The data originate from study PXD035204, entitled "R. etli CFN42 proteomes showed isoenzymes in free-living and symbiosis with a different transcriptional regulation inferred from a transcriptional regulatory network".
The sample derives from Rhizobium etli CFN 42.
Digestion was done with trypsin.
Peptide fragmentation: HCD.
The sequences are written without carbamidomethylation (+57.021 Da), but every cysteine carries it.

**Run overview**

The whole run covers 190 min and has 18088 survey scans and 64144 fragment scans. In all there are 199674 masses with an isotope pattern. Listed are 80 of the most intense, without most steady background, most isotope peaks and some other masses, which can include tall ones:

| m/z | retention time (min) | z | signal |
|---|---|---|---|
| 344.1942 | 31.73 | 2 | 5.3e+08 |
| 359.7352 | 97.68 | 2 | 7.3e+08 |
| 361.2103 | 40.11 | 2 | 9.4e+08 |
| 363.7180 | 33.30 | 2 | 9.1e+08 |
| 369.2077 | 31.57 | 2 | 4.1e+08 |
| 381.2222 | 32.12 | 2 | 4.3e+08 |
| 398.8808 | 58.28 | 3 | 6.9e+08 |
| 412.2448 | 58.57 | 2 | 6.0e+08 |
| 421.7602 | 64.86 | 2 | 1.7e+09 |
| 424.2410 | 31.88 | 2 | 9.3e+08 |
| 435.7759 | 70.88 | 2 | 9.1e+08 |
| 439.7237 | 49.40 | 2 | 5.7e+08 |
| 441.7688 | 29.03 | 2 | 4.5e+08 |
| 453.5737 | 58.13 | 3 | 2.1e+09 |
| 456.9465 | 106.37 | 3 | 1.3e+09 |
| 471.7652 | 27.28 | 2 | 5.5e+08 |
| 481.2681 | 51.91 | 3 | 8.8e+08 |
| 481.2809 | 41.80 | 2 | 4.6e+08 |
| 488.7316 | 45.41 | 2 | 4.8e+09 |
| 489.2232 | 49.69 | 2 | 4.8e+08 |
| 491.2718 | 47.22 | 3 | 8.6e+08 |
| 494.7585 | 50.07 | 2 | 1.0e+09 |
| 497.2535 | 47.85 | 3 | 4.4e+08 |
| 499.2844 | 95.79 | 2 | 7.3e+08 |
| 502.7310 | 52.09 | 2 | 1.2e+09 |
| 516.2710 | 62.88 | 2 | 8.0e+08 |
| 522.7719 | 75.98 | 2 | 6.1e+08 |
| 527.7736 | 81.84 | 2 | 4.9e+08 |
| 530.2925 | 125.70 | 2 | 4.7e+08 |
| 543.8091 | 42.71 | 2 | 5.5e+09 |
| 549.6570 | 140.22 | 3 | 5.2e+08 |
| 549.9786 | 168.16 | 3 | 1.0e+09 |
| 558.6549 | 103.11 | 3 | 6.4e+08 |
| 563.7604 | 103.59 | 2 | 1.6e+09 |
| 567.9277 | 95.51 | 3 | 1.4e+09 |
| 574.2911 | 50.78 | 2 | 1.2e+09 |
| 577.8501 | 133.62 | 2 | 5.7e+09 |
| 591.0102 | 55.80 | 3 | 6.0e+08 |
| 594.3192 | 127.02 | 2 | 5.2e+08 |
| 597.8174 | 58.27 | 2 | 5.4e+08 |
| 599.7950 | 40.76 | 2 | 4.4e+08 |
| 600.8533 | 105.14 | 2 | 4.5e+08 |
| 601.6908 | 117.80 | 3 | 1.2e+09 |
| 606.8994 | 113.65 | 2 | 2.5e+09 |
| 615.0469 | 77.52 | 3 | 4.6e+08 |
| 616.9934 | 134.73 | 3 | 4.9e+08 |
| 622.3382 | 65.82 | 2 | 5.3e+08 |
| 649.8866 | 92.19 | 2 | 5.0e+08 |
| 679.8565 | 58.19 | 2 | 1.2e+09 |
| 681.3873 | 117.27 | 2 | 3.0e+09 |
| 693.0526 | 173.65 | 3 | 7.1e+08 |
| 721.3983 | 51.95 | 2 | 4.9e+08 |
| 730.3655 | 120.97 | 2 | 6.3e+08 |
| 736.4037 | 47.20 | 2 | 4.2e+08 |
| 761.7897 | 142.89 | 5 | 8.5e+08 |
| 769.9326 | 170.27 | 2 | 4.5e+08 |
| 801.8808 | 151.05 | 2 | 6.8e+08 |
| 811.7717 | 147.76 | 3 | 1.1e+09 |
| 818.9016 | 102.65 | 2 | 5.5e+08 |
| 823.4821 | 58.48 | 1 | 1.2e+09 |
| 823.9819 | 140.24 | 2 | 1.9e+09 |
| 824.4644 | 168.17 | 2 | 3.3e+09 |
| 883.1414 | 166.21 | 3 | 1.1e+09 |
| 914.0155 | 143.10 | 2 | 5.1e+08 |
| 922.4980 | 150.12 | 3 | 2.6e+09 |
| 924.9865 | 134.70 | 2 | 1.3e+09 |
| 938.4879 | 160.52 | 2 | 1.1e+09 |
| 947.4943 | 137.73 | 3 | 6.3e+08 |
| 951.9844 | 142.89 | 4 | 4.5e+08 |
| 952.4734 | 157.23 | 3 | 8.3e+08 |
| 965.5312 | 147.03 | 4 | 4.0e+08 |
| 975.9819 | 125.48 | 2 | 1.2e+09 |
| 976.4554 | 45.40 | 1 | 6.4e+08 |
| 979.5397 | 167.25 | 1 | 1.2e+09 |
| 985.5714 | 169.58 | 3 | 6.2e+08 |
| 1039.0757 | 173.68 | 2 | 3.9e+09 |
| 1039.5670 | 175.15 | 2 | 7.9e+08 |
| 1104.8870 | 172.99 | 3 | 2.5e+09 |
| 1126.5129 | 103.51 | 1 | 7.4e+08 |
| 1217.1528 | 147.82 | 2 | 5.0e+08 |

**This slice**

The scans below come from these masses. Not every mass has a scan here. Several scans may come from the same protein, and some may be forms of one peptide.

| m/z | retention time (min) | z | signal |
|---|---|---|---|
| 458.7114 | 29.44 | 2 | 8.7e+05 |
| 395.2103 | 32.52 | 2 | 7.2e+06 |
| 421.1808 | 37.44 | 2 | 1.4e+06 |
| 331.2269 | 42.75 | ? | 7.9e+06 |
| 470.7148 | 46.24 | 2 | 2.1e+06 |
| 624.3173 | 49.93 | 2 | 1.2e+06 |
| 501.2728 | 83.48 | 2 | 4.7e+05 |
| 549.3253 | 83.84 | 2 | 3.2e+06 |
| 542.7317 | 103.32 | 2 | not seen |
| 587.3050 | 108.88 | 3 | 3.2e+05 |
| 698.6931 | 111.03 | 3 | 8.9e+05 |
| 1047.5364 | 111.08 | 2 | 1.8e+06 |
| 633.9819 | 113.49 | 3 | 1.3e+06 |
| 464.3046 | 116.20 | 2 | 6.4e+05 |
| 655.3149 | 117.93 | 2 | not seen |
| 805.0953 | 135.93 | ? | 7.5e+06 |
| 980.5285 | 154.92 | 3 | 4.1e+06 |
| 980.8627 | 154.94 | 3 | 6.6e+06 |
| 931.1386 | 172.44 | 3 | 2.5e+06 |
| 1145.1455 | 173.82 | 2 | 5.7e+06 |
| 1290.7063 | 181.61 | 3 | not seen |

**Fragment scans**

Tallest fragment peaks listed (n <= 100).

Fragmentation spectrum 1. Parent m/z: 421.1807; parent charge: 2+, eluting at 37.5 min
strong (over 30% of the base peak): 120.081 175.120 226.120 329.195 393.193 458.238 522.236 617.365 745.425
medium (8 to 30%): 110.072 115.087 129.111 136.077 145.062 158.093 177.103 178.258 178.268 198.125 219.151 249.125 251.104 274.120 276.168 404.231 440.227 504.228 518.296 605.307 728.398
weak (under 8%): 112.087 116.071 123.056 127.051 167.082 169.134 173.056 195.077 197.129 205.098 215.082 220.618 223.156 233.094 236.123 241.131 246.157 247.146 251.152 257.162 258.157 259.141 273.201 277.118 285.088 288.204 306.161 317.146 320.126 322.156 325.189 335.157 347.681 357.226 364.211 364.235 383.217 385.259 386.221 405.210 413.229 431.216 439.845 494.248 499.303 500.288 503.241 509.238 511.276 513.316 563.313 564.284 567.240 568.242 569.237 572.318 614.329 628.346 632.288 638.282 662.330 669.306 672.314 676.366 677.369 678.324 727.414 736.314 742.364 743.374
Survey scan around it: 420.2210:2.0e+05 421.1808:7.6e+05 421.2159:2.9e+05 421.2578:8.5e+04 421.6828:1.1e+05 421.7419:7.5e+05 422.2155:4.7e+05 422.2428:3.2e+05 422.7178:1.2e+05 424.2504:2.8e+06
Labelled peaks: 120.081 [F immonium]; 458.238 [y4-CH4SO]; 175.120 [y1]; 522.236 [y4]; 393.193 [y3]; 329.195 [y3-CH4SO]; 605.307 [y5-CH4SO]; 504.228 [y4-H2O]; 158.093 [y1-NH3]; 145.062 [a2]; 322.156 [y2]; 669.306 [y5]; 173.056 [b2]; 258.157 [y2-CH4SO]; 335.157 [y5²⁺]; 112.087 [R-NH3 immonium]; 320.126 [b3]; 662.330 [y6-CH4SO]
Top hit: DGFEAM[Oxidation]R
Estimated confidence: 0.99
Source protein: L-threonine 3-dehydrogenase (tdh, Q2K618)

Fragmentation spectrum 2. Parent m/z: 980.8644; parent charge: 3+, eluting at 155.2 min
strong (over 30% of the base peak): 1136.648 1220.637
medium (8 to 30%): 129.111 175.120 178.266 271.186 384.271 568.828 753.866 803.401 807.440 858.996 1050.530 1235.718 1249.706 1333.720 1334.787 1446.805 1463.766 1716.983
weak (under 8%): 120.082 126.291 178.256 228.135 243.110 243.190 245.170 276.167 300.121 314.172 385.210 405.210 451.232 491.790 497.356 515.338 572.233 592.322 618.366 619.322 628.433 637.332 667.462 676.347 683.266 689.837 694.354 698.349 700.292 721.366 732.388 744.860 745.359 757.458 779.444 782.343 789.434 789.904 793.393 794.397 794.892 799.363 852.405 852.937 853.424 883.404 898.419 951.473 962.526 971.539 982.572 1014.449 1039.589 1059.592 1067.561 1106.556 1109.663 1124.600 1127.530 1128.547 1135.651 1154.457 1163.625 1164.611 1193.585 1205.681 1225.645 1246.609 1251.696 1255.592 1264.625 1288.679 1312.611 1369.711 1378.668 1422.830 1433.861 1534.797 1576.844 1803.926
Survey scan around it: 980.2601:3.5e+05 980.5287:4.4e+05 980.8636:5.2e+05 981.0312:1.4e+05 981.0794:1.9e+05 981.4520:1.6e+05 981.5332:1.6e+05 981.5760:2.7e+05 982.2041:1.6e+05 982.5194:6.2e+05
Labelled peaks: 1136.648 [y10]; 568.828 [y10²⁺]; 807.440 [b8]; 1235.718 [y11]; 1334.787 [y12]; 753.866 [b15²⁺]; 803.401 [b16²⁺]; 175.120 [y1]; 1039.589 [y9]; 314.172 [b3]; 491.790 [y8²⁺]; 789.434 [b8-H2O]; 745.359 [b15-NH3²⁺]; 694.354 [b7]; 1264.625 [b13]; 744.860 [b15-H2O²⁺]; 982.572 [y8]; 1378.668 [b14]; 794.892 [b16-NH3²⁺]; 618.366 [y11²⁺]; 1106.556 [b11]; 1433.861 [y13]; 637.332 [b6]; 619.322 [b6-H2O]; 852.937 [b17²⁺]; 757.458 [y6]; 572.233 [internal-PSDSAN]; 1193.585 [b12]; 794.397 [b16-H2O²⁺]; 243.110 [internal-NQ]; 1803.926 [b18]; 689.837 [b14²⁺]; 779.444 [a8]; 300.121 [internal-PSD]; 228.135 [internal-QV]; 451.232 [b4]; 515.338 [y4]; 676.347 [b7-H2O]; 1246.609 [b13-H2O]
Top hit: EALHSVGLPSDSANQVVVPGPQLEQVLR isolated at M+1
Estimated confidence: 0.99
Source protein: Probable aliphatic sulphonate ABC transporter, substrate-binding protein (RHE_PC00167, Q2K1L1)

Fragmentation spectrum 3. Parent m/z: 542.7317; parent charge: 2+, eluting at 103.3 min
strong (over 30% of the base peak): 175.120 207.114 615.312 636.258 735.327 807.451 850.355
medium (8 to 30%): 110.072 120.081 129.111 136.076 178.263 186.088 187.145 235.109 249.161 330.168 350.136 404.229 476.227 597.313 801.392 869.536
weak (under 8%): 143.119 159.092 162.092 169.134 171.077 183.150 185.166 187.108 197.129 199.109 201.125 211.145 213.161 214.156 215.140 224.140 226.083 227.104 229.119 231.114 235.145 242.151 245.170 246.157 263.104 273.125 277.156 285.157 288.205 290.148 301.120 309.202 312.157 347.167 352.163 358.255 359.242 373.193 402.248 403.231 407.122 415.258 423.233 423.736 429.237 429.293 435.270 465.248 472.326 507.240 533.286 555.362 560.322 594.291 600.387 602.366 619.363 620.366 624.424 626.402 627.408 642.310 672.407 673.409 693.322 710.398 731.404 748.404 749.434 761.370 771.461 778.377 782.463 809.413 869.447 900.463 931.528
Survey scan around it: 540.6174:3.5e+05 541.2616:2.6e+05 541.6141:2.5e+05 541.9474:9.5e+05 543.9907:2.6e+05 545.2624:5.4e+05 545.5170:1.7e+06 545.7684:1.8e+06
Labelled peaks: 850.355 [y6]; 207.114 [a2]; 636.258 [y4]; 175.120 [y1]; 735.327 [y5]; 350.136 [b3]; 120.081 [F immonium]; 235.109 [b2]; 476.227 [y3]; 159.092 [W immonium]; 290.148 [y2]
Top hit: SFDVCWDR
Estimated confidence: 0.99
Source protein: Hypothetical conserved protein (RHE_PF00427, Q2JYL9)

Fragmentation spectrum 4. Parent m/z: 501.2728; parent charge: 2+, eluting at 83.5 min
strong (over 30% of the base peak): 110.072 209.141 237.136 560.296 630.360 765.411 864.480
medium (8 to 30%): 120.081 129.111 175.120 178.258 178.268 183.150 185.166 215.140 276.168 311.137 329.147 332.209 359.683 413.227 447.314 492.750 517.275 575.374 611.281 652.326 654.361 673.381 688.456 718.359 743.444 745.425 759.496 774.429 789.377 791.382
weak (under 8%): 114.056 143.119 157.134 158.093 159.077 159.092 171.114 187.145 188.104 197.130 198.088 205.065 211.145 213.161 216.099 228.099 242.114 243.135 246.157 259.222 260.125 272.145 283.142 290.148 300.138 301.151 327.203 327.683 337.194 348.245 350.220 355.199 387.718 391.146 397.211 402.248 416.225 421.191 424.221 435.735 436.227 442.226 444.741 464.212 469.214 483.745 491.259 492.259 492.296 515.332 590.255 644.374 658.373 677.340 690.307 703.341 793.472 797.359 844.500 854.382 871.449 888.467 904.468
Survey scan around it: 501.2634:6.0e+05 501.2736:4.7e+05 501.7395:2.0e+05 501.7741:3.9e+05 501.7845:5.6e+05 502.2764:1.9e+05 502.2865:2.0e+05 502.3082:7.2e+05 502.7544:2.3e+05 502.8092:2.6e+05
Labelled peaks: 765.411 [y6]; 209.141 [a2]; 237.136 [b2]; 110.072 [H immonium]; 864.480 [y7]; 175.120 [y1]; 652.326 [y5]; 332.209 [b3-H2O]; 120.081 [F immonium]; 158.093 [y1-NH3]; 492.296 [y4]; 421.191 [internal-LCF]; 350.220 [b3]
Top hit: HVLCFLGR
Estimated confidence: 0.99
Source protein: Hypothetical conserved protein (RHE_PF00427, Q2JYL9)

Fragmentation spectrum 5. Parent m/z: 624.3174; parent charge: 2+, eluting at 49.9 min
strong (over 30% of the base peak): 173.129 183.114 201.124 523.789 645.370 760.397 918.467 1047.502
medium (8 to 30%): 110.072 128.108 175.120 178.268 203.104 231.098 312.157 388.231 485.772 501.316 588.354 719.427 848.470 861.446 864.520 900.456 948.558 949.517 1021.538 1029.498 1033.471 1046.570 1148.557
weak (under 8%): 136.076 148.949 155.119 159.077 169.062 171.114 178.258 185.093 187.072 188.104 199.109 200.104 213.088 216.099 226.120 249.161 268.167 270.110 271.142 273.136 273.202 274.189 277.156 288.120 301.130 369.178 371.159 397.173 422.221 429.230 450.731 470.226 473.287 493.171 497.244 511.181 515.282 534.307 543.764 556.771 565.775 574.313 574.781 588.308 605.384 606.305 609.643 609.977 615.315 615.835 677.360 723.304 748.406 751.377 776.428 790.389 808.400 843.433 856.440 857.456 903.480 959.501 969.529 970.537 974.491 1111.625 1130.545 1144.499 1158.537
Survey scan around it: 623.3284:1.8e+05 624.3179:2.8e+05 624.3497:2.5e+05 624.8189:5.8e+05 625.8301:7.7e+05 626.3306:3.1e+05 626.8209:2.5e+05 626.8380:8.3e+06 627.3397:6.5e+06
Labelled peaks: 918.467 [y9]; 1047.502 [y10]; 645.370 [y6]; 760.397 [y7]; 173.129 [a2]; 201.124 [b2]; 183.114 [b2-H2O]; 175.120 [y1]; 861.446 [y8]; 1029.498 [y10-H2O]; 1148.557 [y11]; 388.231 [y3]; 231.098 [internal-TE]; 312.157 [b3-H2O]; 501.316 [y4]; 900.456 [y9-H2O]; 203.104 [internal-TE-CO]; 588.354 [y5]; 270.110 [internal-TEG-H2O]; 369.178 [b4-H2O]; 450.731 [y9-H2O²⁺]; 288.120 [internal-TEG]; 565.775 [y11-H2O²⁺]; 574.781 [y11²⁺]; 274.189 [y2]; 213.088 [internal-TE-H2O]; 1130.545 [y11-H2O]; 615.315 [parent-H2O²⁺]; 470.226 [b5-H2O]; 187.072 [internal-EG]; 843.433 [y8-H2O]; 159.077 [internal-GT]; 422.221 [y8-H2O²⁺]; 169.062 [internal-EG-H2O]
Top hit: VTEGTDGSINVR
Estimated confidence: 0.99
Source protein: Hypothetical conserved protein (RHE_CH01733, Q2K9F8)

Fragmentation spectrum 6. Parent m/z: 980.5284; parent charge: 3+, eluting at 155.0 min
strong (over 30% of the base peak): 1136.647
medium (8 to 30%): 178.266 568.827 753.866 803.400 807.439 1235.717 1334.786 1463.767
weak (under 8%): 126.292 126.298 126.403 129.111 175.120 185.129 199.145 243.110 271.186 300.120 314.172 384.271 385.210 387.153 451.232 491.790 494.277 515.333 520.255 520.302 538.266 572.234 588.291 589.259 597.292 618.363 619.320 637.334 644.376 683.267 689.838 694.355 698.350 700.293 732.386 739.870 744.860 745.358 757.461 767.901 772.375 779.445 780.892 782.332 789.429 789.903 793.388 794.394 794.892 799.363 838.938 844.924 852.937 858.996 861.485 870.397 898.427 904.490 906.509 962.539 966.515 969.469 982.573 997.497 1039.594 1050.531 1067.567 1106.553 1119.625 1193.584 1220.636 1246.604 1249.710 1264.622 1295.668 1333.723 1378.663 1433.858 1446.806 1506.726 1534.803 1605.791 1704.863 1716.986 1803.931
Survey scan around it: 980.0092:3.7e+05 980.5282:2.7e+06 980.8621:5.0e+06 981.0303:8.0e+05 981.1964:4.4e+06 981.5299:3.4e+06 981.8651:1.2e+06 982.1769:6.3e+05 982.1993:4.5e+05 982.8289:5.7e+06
Labelled peaks: 1136.647 [y10]; 568.827 [y10²⁺]; 807.439 [b8]; 1235.717 [y11]; 1334.786 [y12]; 753.866 [b15²⁺]; 803.400 [b16²⁺]; 789.429 [b8-H2O]; 1039.594 [y9]; 694.355 [b7]; 491.790 [y8²⁺]; 618.363 [y11²⁺]; 745.358 [b15-NH3²⁺]; 314.172 [b3]; 1433.858 [y13]; 794.892 [b16-NH3²⁺]; 982.573 [y8]; 744.860 [b15-H2O²⁺]; 1264.622 [b13]; 572.234 [internal-PSDSAN]; 243.110 [internal-NQ]; 619.320 [b6-H2O]; 1378.663 [b14]; 637.334 [b6]; 794.394 [b16-H2O²⁺]; 852.937 [b17²⁺]; 1106.553 [b11]; 779.445 [a8]; 1119.625 [y10-NH3]; 757.461 [y6]; 1803.931 [b18]; 515.333 [y4]; 300.120 [internal-PSD]; 1704.863 [b17]; 689.838 [b14²⁺]; 451.232 [b4]; 1193.584 [b12]; 1506.726 [b15]; 538.266 [b5]; 175.120 [y1]; 1246.604 [b13-H2O]; 597.292 [b12²⁺]; 644.376 [y5]; 588.291 [b12-H2O²⁺]; 1605.791 [b16]; 966.515 [y18-NH3²⁺]; 387.153 [internal-PSDS]; 520.255 [b5-H2O]; 185.129 [internal-AL]; 199.145 [internal-VV]; 520.302 [y9²⁺]; 904.490 [b9]
Top hit: EALHSVGLPSDSANQVVVPGPQLEQVLR
Estimated confidence: 0.99
Source protein: Probable aliphatic sulphonate ABC transporter, substrate-binding protein (RHE_PC00167, Q2K1L1)

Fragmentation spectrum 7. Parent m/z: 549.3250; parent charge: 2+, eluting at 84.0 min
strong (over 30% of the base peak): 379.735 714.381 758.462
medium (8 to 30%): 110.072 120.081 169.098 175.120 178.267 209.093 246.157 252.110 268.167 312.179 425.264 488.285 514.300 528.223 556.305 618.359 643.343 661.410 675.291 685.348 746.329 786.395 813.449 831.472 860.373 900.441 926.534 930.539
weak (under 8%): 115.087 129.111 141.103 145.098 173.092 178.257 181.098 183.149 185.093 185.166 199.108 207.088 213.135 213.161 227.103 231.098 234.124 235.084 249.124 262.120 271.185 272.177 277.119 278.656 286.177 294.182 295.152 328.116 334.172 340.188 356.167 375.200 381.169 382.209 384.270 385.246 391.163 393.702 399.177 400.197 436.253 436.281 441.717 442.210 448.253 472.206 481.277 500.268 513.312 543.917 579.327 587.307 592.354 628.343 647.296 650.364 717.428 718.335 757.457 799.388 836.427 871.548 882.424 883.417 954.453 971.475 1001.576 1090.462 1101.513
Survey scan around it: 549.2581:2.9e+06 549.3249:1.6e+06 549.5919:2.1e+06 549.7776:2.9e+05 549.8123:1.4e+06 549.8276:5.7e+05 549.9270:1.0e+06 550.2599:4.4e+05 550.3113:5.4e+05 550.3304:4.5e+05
Labelled peaks: nothing assigned
Top hit: no confident match
Seems to contain ions of: HNFEFANTEMLHR (3+), giving 175.120 [y1]; 252.110 [b2]; 312.179 [y2]; 399.177 [b3]; 425.264 [y3]; 528.223 [b4]; 556.305 [y4]; 675.291 [b5]; 685.348 [y5]; 746.329 [b6]; 786.395 [y6]; 860.373 [b7]; 900.441 [y7]; 971.475 [y8]; 1090.462 [b9]

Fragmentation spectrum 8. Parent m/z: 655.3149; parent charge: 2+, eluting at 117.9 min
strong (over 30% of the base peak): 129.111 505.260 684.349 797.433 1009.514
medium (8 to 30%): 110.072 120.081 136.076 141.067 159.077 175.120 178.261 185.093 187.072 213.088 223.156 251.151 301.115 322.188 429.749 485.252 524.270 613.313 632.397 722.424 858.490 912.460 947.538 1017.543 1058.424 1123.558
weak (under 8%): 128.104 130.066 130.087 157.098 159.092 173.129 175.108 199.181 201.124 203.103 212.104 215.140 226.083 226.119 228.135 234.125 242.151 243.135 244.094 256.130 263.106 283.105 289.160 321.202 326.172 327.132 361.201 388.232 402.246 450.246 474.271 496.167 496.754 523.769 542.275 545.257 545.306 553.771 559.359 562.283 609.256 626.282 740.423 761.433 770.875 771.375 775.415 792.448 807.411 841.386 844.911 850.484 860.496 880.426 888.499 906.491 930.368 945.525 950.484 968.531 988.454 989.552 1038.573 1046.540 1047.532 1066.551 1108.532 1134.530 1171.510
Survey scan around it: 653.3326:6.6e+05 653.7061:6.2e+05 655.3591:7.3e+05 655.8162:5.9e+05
Labelled peaks: 1009.514 [y8]; 684.349 [y5]; 797.433 [y6]; 505.260 [y8²⁺]; 187.072 [b2]; 175.120 [y1]; 912.460 [y7]; 613.313 [y4]; 159.077 [a2]; 213.088 [internal-PD]; 485.252 [y3]; 120.081 [F immonium]; 301.115 [b3]; 185.093 [internal-PD-CO]; 1123.558 [y9]; 136.076 [Y immonium]; 322.188 [y2]; 326.172 [internal-PDI]; 212.104 [internal-NP]; 496.167 [b5-NH3]; 244.094 [internal-EN]; 327.132 [internal-NPD]; 553.771 [y9-NH3²⁺]; 562.283 [y9²⁺]; 609.256 [b6-NH3]; 283.105 [b3-H2O]; 626.282 [b6]; 226.083 [internal-EN-H2O]
Top hit: GENPDIAQYFR
Estimated confidence: 0.99
Source protein: Probable aliphatic sulphonate ABC transporter, substrate-binding protein (RHE_PC00167, Q2K1L1)

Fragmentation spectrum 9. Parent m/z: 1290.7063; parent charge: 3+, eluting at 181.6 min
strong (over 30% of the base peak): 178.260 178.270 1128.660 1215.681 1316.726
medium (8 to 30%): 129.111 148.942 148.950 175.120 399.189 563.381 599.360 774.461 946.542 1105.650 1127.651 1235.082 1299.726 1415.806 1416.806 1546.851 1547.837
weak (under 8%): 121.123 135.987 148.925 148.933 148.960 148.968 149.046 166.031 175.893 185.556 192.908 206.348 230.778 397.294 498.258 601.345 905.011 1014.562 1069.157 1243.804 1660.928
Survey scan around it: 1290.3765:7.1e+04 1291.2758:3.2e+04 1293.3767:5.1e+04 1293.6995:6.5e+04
Labelled peaks: nothing assigned
Top hit: no confident match

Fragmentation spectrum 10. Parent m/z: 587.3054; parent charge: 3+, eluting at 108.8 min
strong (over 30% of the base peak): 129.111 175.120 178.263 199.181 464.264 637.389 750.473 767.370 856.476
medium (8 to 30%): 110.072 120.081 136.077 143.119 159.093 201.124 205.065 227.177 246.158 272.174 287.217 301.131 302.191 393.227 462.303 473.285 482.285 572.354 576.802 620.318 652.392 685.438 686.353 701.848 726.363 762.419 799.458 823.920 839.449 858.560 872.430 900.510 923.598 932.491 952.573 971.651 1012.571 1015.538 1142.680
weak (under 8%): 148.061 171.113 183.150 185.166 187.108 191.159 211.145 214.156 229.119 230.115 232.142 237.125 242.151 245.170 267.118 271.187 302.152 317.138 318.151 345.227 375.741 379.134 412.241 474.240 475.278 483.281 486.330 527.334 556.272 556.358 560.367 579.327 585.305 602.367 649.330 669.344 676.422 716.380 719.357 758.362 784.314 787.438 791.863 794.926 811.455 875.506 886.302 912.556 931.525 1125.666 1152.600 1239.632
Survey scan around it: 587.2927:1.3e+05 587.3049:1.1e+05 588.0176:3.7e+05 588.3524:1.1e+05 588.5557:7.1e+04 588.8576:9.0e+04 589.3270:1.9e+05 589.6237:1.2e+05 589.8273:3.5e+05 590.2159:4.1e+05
Labelled peaks: 767.370 [y13²⁺]; 199.181 [a2]; 175.120 [y1]; 227.177 [b2]; 1015.538 [y9]; 620.318 [y11²⁺]; 136.077 [Y immonium]; 823.920 [y14²⁺]; 120.081 [F immonium]; 482.285 [y4]; 900.510 [y8]; 110.072 [H immonium]; 701.848 [y12²⁺]; 652.392 [y6]; 576.802 [y10²⁺]; 799.458 [y7]; 758.362 [y13-H2O²⁺]; 1152.600 [y10]; 1239.632 [y11]
Top hit: ILMYSHDTFGLGHLR
Estimated confidence: 0.99
Source protein: Membrane-anchored protein (redA, Q2K031)

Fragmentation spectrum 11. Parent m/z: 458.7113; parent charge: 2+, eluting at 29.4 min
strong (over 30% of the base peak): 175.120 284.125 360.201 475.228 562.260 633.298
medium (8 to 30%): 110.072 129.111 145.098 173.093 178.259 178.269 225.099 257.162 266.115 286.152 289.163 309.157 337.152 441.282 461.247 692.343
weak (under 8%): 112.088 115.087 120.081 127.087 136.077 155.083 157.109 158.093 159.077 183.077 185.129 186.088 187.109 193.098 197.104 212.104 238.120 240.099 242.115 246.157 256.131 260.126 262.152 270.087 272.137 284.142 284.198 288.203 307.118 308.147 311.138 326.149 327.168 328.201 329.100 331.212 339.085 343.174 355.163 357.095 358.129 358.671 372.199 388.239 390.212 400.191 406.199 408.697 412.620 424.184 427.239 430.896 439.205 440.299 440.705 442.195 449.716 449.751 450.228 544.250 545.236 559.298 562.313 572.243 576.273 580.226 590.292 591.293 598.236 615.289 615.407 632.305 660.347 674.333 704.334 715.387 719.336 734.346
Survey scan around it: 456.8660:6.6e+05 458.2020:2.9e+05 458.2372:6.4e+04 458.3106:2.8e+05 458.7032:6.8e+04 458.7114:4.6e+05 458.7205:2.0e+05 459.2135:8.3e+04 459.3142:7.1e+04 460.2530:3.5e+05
Labelled peaks: 562.260 [y5]; 175.120 [y1]; 360.201 [y3]; 475.228 [y4]; 633.298 [y6]; 284.125 [b3]; 145.098 [internal-AT-CO]; 266.115 [b3-H2O]; 337.152 [b4-H2O]; 289.163 [y2]; 173.093 [internal-AT]; 615.289 [y6-H2O]; 158.093 [y1-NH3]; 358.671 [y7-H2O²⁺]; 544.250 [y5-H2O]; 183.077 [b2]; 355.163 [b4]; 327.168 [a4]; 112.088 [R-NH3 immonium]; 155.083 [a2]; 256.131 [a3]; 545.236 [y5-NH3]; 308.147 [y6-H2O²⁺]; 238.120 [y4²⁺]; 442.195 [b5]; 734.346 [y7]; 272.137 [y2-NH3]; 159.077 [internal-AS]; 343.174 [y3-NH3]; 186.088 [internal-AN]; 260.126 [internal-TAS]; 157.109 [y1-H2O]; 424.184 [b5-H2O]; 242.115 [internal-TAS-H2O]
Top hit: [Gln->pyro-Glu]-QATASDANR
Estimated confidence: 0.99
Source protein: Hypothetical conserved protein (RHE_CH01733, Q2K9F8)

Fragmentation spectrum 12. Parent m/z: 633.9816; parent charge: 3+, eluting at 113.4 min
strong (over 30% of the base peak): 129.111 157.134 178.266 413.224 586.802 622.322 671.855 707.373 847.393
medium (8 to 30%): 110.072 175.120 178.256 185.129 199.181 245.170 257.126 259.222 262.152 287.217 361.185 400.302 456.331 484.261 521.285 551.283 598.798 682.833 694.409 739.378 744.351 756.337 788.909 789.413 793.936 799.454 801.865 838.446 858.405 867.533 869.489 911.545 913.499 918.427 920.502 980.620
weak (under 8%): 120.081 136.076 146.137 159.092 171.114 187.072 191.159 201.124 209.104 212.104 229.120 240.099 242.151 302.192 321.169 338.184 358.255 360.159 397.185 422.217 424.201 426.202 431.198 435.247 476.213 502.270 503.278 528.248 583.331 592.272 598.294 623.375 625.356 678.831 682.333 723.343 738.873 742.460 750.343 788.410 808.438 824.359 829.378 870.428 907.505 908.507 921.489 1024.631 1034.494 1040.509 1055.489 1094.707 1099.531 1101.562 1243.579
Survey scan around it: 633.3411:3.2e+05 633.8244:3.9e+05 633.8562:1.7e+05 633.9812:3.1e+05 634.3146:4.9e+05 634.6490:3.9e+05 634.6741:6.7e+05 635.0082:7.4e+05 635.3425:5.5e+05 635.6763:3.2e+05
Labelled peaks: 847.393 [y9]; 157.134 [a2]; 185.129 [b2]; 801.865 [y16²⁺]; 175.120 [y1]; 262.152 [y2]; 858.405 [y17²⁺]; 918.427 [y10]; 744.351 [y15²⁺]; 110.072 [H immonium]; 1055.489 [y11]; 1243.579 [y13]; 678.831 [y14²⁺]; 592.272 [y6]; 528.248 [y11²⁺]; 750.343 [y8]; 424.201 [y9²⁺]; 829.378 [y9-H2O]
Top hit: ALIDMISTHAPGTGASDSR
Estimated confidence: 0.99
Source protein: Pilus assembly protein (RHE_PE00311, Q2K0V2)

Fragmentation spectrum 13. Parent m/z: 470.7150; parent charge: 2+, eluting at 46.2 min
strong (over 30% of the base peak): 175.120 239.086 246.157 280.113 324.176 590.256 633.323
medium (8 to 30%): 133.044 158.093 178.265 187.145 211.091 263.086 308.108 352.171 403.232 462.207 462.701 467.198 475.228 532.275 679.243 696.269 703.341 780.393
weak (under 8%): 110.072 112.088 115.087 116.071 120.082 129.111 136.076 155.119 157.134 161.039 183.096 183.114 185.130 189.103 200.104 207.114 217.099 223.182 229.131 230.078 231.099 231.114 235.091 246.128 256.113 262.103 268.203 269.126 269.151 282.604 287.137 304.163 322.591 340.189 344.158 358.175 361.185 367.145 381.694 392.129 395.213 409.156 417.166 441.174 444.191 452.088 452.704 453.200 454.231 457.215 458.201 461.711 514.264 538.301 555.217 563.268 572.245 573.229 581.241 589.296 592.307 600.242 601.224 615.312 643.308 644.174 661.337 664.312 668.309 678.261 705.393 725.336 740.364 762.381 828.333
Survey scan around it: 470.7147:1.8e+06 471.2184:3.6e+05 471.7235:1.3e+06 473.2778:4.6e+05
Labelled peaks: 633.323 [y5]; 280.113 [a2]; 175.120 [y1]; 532.275 [y4]; 403.232 [y3]; 780.393 [y6]; 133.044 [a1]; 462.207 [parent-NH3²⁺]; 158.093 [y1-NH3]; 308.108 [b2]; 120.082 [F immonium]; 461.711 [parent-H2O²⁺]; 304.163 [y2]; 409.156 [b3]; 287.137 [y2-NH3]; 615.312 [y5-H2O]; 514.264 [y4-H2O]; 762.381 [y6-H2O]; 112.088 [R-NH3 immonium]; 381.694 [y6-H2O²⁺]
Top hit: CFTEVER
Estimated confidence: 0.99
Source protein: Holo-[acyl-carrier-protein] synthase (acpS, Q2KAE5)

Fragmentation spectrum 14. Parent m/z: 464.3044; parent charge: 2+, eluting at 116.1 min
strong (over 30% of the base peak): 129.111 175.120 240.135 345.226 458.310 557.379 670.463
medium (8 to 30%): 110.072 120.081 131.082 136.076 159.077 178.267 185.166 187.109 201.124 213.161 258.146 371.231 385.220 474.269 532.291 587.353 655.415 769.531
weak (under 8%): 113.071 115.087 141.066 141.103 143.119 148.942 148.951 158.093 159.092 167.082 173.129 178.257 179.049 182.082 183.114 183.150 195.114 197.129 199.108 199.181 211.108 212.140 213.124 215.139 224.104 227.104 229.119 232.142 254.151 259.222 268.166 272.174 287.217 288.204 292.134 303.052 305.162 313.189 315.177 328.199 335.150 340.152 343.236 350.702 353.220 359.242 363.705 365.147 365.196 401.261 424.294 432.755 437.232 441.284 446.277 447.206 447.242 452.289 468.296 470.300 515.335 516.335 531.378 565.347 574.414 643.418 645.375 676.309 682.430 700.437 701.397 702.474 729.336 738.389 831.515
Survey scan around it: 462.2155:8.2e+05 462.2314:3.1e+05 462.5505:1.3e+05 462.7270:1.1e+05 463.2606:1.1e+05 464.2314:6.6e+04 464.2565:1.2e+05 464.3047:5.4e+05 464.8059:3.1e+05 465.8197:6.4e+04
Labelled peaks: 557.379 [y5]; 670.463 [y6]; 458.310 [y4]; 240.135 [b3-H2O]; 345.226 [y3]; 175.120 [y1]; 769.531 [y7]; 185.166 [internal-VL-CO]; 213.161 [internal-VL]; 371.231 [b4]; 159.077 [b2]; 258.146 [b3]; 201.124 [internal-TV]; 131.082 [a2]; 183.114 [internal-TV-H2O]; 141.066 [b2-H2O]; 288.204 [y2]; 158.093 [y1-NH3]; 353.220 [b4-H2O]; 328.199 [y3-NH3]; 441.284 [y4-NH3]; 173.129 [internal-TV-CO]; 343.236 [a4]; 470.300 [b5]; 452.289 [b5-H2O]
Top hit: GTVLVLGLR
Estimated confidence: 0.99
Source protein: Membrane-anchored protein (redA, Q2K031)

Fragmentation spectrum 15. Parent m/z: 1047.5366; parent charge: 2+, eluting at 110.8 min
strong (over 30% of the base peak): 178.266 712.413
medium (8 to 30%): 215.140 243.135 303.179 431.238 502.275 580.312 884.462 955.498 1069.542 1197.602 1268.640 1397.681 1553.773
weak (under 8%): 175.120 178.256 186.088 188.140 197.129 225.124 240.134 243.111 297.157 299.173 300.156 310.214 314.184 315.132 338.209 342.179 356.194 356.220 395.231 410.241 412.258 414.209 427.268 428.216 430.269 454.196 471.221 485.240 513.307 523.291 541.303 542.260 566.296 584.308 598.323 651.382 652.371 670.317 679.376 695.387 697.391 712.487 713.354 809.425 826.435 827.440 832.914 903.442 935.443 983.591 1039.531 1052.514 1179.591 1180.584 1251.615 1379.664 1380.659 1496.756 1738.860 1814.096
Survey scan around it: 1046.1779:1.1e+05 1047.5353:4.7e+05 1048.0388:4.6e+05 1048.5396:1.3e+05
Labelled peaks: 712.413 [y6]; 1397.681 [y13]; 1268.640 [y12]; 1069.542 [y10]; 884.462 [y8]; 1553.773 [y15]; 1197.602 [y11]; 502.275 [y4]; 955.498 [y9]; 243.135 [b2]; 431.238 [y3]; 580.312 [b6-H2O]; 303.179 [y2]; 215.140 [a2]; 299.173 [internal-IGQ]; 827.440 [y7]; 175.120 [y1]; 1180.584 [y11-NH3]; 1738.860 [y17]; 186.088 [internal-GQ]; 1496.756 [y14]; 1380.659 [y13-NH3]; 243.111 [internal-QN]; 695.387 [y6-NH3]; 679.376 [b7-H2O]; 338.209 [b3-H2O]; 1379.664 [y13-H2O]; 342.179 [internal-GQGV]; 1052.514 [y10-NH3]; 428.216 [internal-VEAQ]; 395.231 [b4-H2O]; 412.258 [internal-LIGQ]; 225.124 [b2-H2O]; 697.391 [b7]; 410.241 [internal-PLAQ]; 523.291 [b5-H2O]; 826.435 [b8]; 356.194 [internal-IGQG]; 598.323 [b6]; 541.303 [b5]; 356.220 [b3]; 300.156 [internal-VEA]; 832.914 [y16-NH3²⁺]; 1251.615 [y12-NH3]; 414.209 [y3-NH3]; 513.307 [a5]; 809.425 [y7-H2O]; 1179.591 [y11-H2O]
Top hit: ELIGQGVEAQNAGDPLAQQR
Estimated confidence: 0.99
Source protein: Hypothetical conserved protein (RHE_PF00427, Q2JYL9)

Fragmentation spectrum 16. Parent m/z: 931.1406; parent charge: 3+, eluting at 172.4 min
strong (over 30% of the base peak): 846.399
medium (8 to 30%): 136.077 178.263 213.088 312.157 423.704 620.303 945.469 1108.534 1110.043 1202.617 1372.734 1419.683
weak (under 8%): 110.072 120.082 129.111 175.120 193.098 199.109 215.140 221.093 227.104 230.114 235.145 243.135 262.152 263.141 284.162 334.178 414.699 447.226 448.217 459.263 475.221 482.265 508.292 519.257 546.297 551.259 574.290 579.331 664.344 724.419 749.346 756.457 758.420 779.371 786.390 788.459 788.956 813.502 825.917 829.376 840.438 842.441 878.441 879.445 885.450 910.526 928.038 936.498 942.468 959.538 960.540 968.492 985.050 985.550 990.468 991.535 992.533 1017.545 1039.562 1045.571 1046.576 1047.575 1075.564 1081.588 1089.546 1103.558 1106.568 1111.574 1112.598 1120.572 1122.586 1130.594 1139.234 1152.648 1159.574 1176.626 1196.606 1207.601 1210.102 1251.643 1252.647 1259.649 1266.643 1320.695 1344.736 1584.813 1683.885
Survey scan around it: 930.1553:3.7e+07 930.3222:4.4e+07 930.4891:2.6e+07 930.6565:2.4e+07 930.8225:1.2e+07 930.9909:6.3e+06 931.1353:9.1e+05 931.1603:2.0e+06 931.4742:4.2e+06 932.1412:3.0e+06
Labelled peaks: 846.399 [y8]; 1372.734 [b13]; 1108.534 [y10]; 945.469 [y9]; 312.157 [internal-PDV]; 213.088 [internal-PD]; 423.704 [y8²⁺]; 136.077 [Y immonium]; 1202.617 [b11]; 620.303 [y6]; 1419.683 [y13]; 1259.649 [b12]; 175.120 [y1]; 1207.601 [y11]; 475.221 [internal-PDVY]; 235.145 [internal-VY-CO]; 263.141 [internal-VY]; 1103.558 [b10]; 749.346 [y7]; 1344.736 [a13]; 574.290 [internal-PDVYV]; 193.098 [a2]; 120.082 [F immonium]; 110.072 [H immonium]; 448.217 [y4]; 334.178 [b3]; 243.135 [internal-LE]; 459.263 [internal-VYVP]; 1584.813 [b15]; 990.468 [b9]; 227.104 [internal-PE]; 1683.885 [b16]; 221.093 [b2]; 519.257 [y5]; 829.376 [y8-NH3]; 786.390 [y15-H2O²⁺]; 414.699 [y8-H2O²⁺]; 199.109 [internal-PE-CO]; 1075.564 [a10]; 842.441 [b16²⁺]; 230.114 [internal-TAG]; 215.140 [internal-LE-CO]
Top hit: GYLESVGFHLVGLPDVYVPETAGSER
Estimated confidence: 0.99
Source protein: Hypothetical conserved protein (RHE_PF00427, Q2JYL9)

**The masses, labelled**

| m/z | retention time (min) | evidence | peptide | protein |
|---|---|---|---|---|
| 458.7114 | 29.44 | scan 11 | [Gln->pyro-Glu]-QATASDANR | Hypothetical conserved protein (Q2K9F8) |
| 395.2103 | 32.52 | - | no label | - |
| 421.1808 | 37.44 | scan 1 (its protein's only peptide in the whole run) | DGFEAM[Oxidation]R | tdh (rests on one peptide) |
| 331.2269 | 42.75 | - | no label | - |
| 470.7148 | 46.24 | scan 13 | CFTEVER | acpS |
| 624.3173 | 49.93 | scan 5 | VTEGTDGSINVR | Hypothetical conserved protein (Q2K9F8) |
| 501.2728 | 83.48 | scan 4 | HVLCFLGR | Hypothetical conserved protein (Q2JYL9) |
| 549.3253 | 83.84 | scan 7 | no label | - |
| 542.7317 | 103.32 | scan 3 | SFDVCWDR | Hypothetical conserved protein (Q2JYL9) |
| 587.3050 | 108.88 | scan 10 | ILMYSHDTFGLGHLR | redA |
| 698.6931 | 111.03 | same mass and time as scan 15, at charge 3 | ELIGQGVEAQNAGDPLAQQR | Hypothetical conserved protein (Q2JYL9) |
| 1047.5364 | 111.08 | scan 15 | ELIGQGVEAQNAGDPLAQQR | Hypothetical conserved protein (Q2JYL9) |
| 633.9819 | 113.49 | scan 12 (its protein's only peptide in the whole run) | ALIDMISTHAPGTGASDSR | Pilus assembly protein (Q2K0V2) (rests on one peptide) |
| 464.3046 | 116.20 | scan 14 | GTVLVLGLR | redA |
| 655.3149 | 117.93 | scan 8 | GENPDIAQYFR | Probable aliphatic sulphonate ABC transporter, substrate-binding protein (Q2K1L1) |
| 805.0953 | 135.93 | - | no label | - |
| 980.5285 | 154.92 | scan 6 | EALHSVGLPSDSANQVVVPGPQLEQVLR | Probable aliphatic sulphonate ABC transporter, substrate-binding protein (Q2K1L1) |
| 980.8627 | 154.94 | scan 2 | EALHSVGLPSDSANQVVVPGPQLEQVLR isolated at M+1 | Probable aliphatic sulphonate ABC transporter, substrate-binding protein (Q2K1L1) |
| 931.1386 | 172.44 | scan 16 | GYLESVGFHLVGLPDVYVPETAGSER | Hypothetical conserved protein (Q2JYL9) |
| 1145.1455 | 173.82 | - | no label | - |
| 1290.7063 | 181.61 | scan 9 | no label | - |

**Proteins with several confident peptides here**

- Scans 2, 6 and 8: 2 peptides of Probable aliphatic sulphonate ABC transporter, substrate-binding protein (RHE_PC00167, Q2K1L1). These scans cover residues 150-177 and 268-278 of its 327 residues.
- Scans 3, 4, 15 and 16: 4 peptides of Hypothetical conserved protein (RHE_PF00427, Q2JYL9). These scans cover residues 5-12, 52-59, 130-149 and 164-189 of its 241 residues.
- Scans 5 and 11: 2 peptides of Hypothetical conserved protein (RHE_CH01733, Q2K9F8). These scans cover residues 111-122 and 150-158 of its 164 residues.
- Scans 10 and 14: 2 peptides of Membrane-anchored protein (redA, Q2K031). These scans cover residues 19-33 and 141-149 of its 411 residues.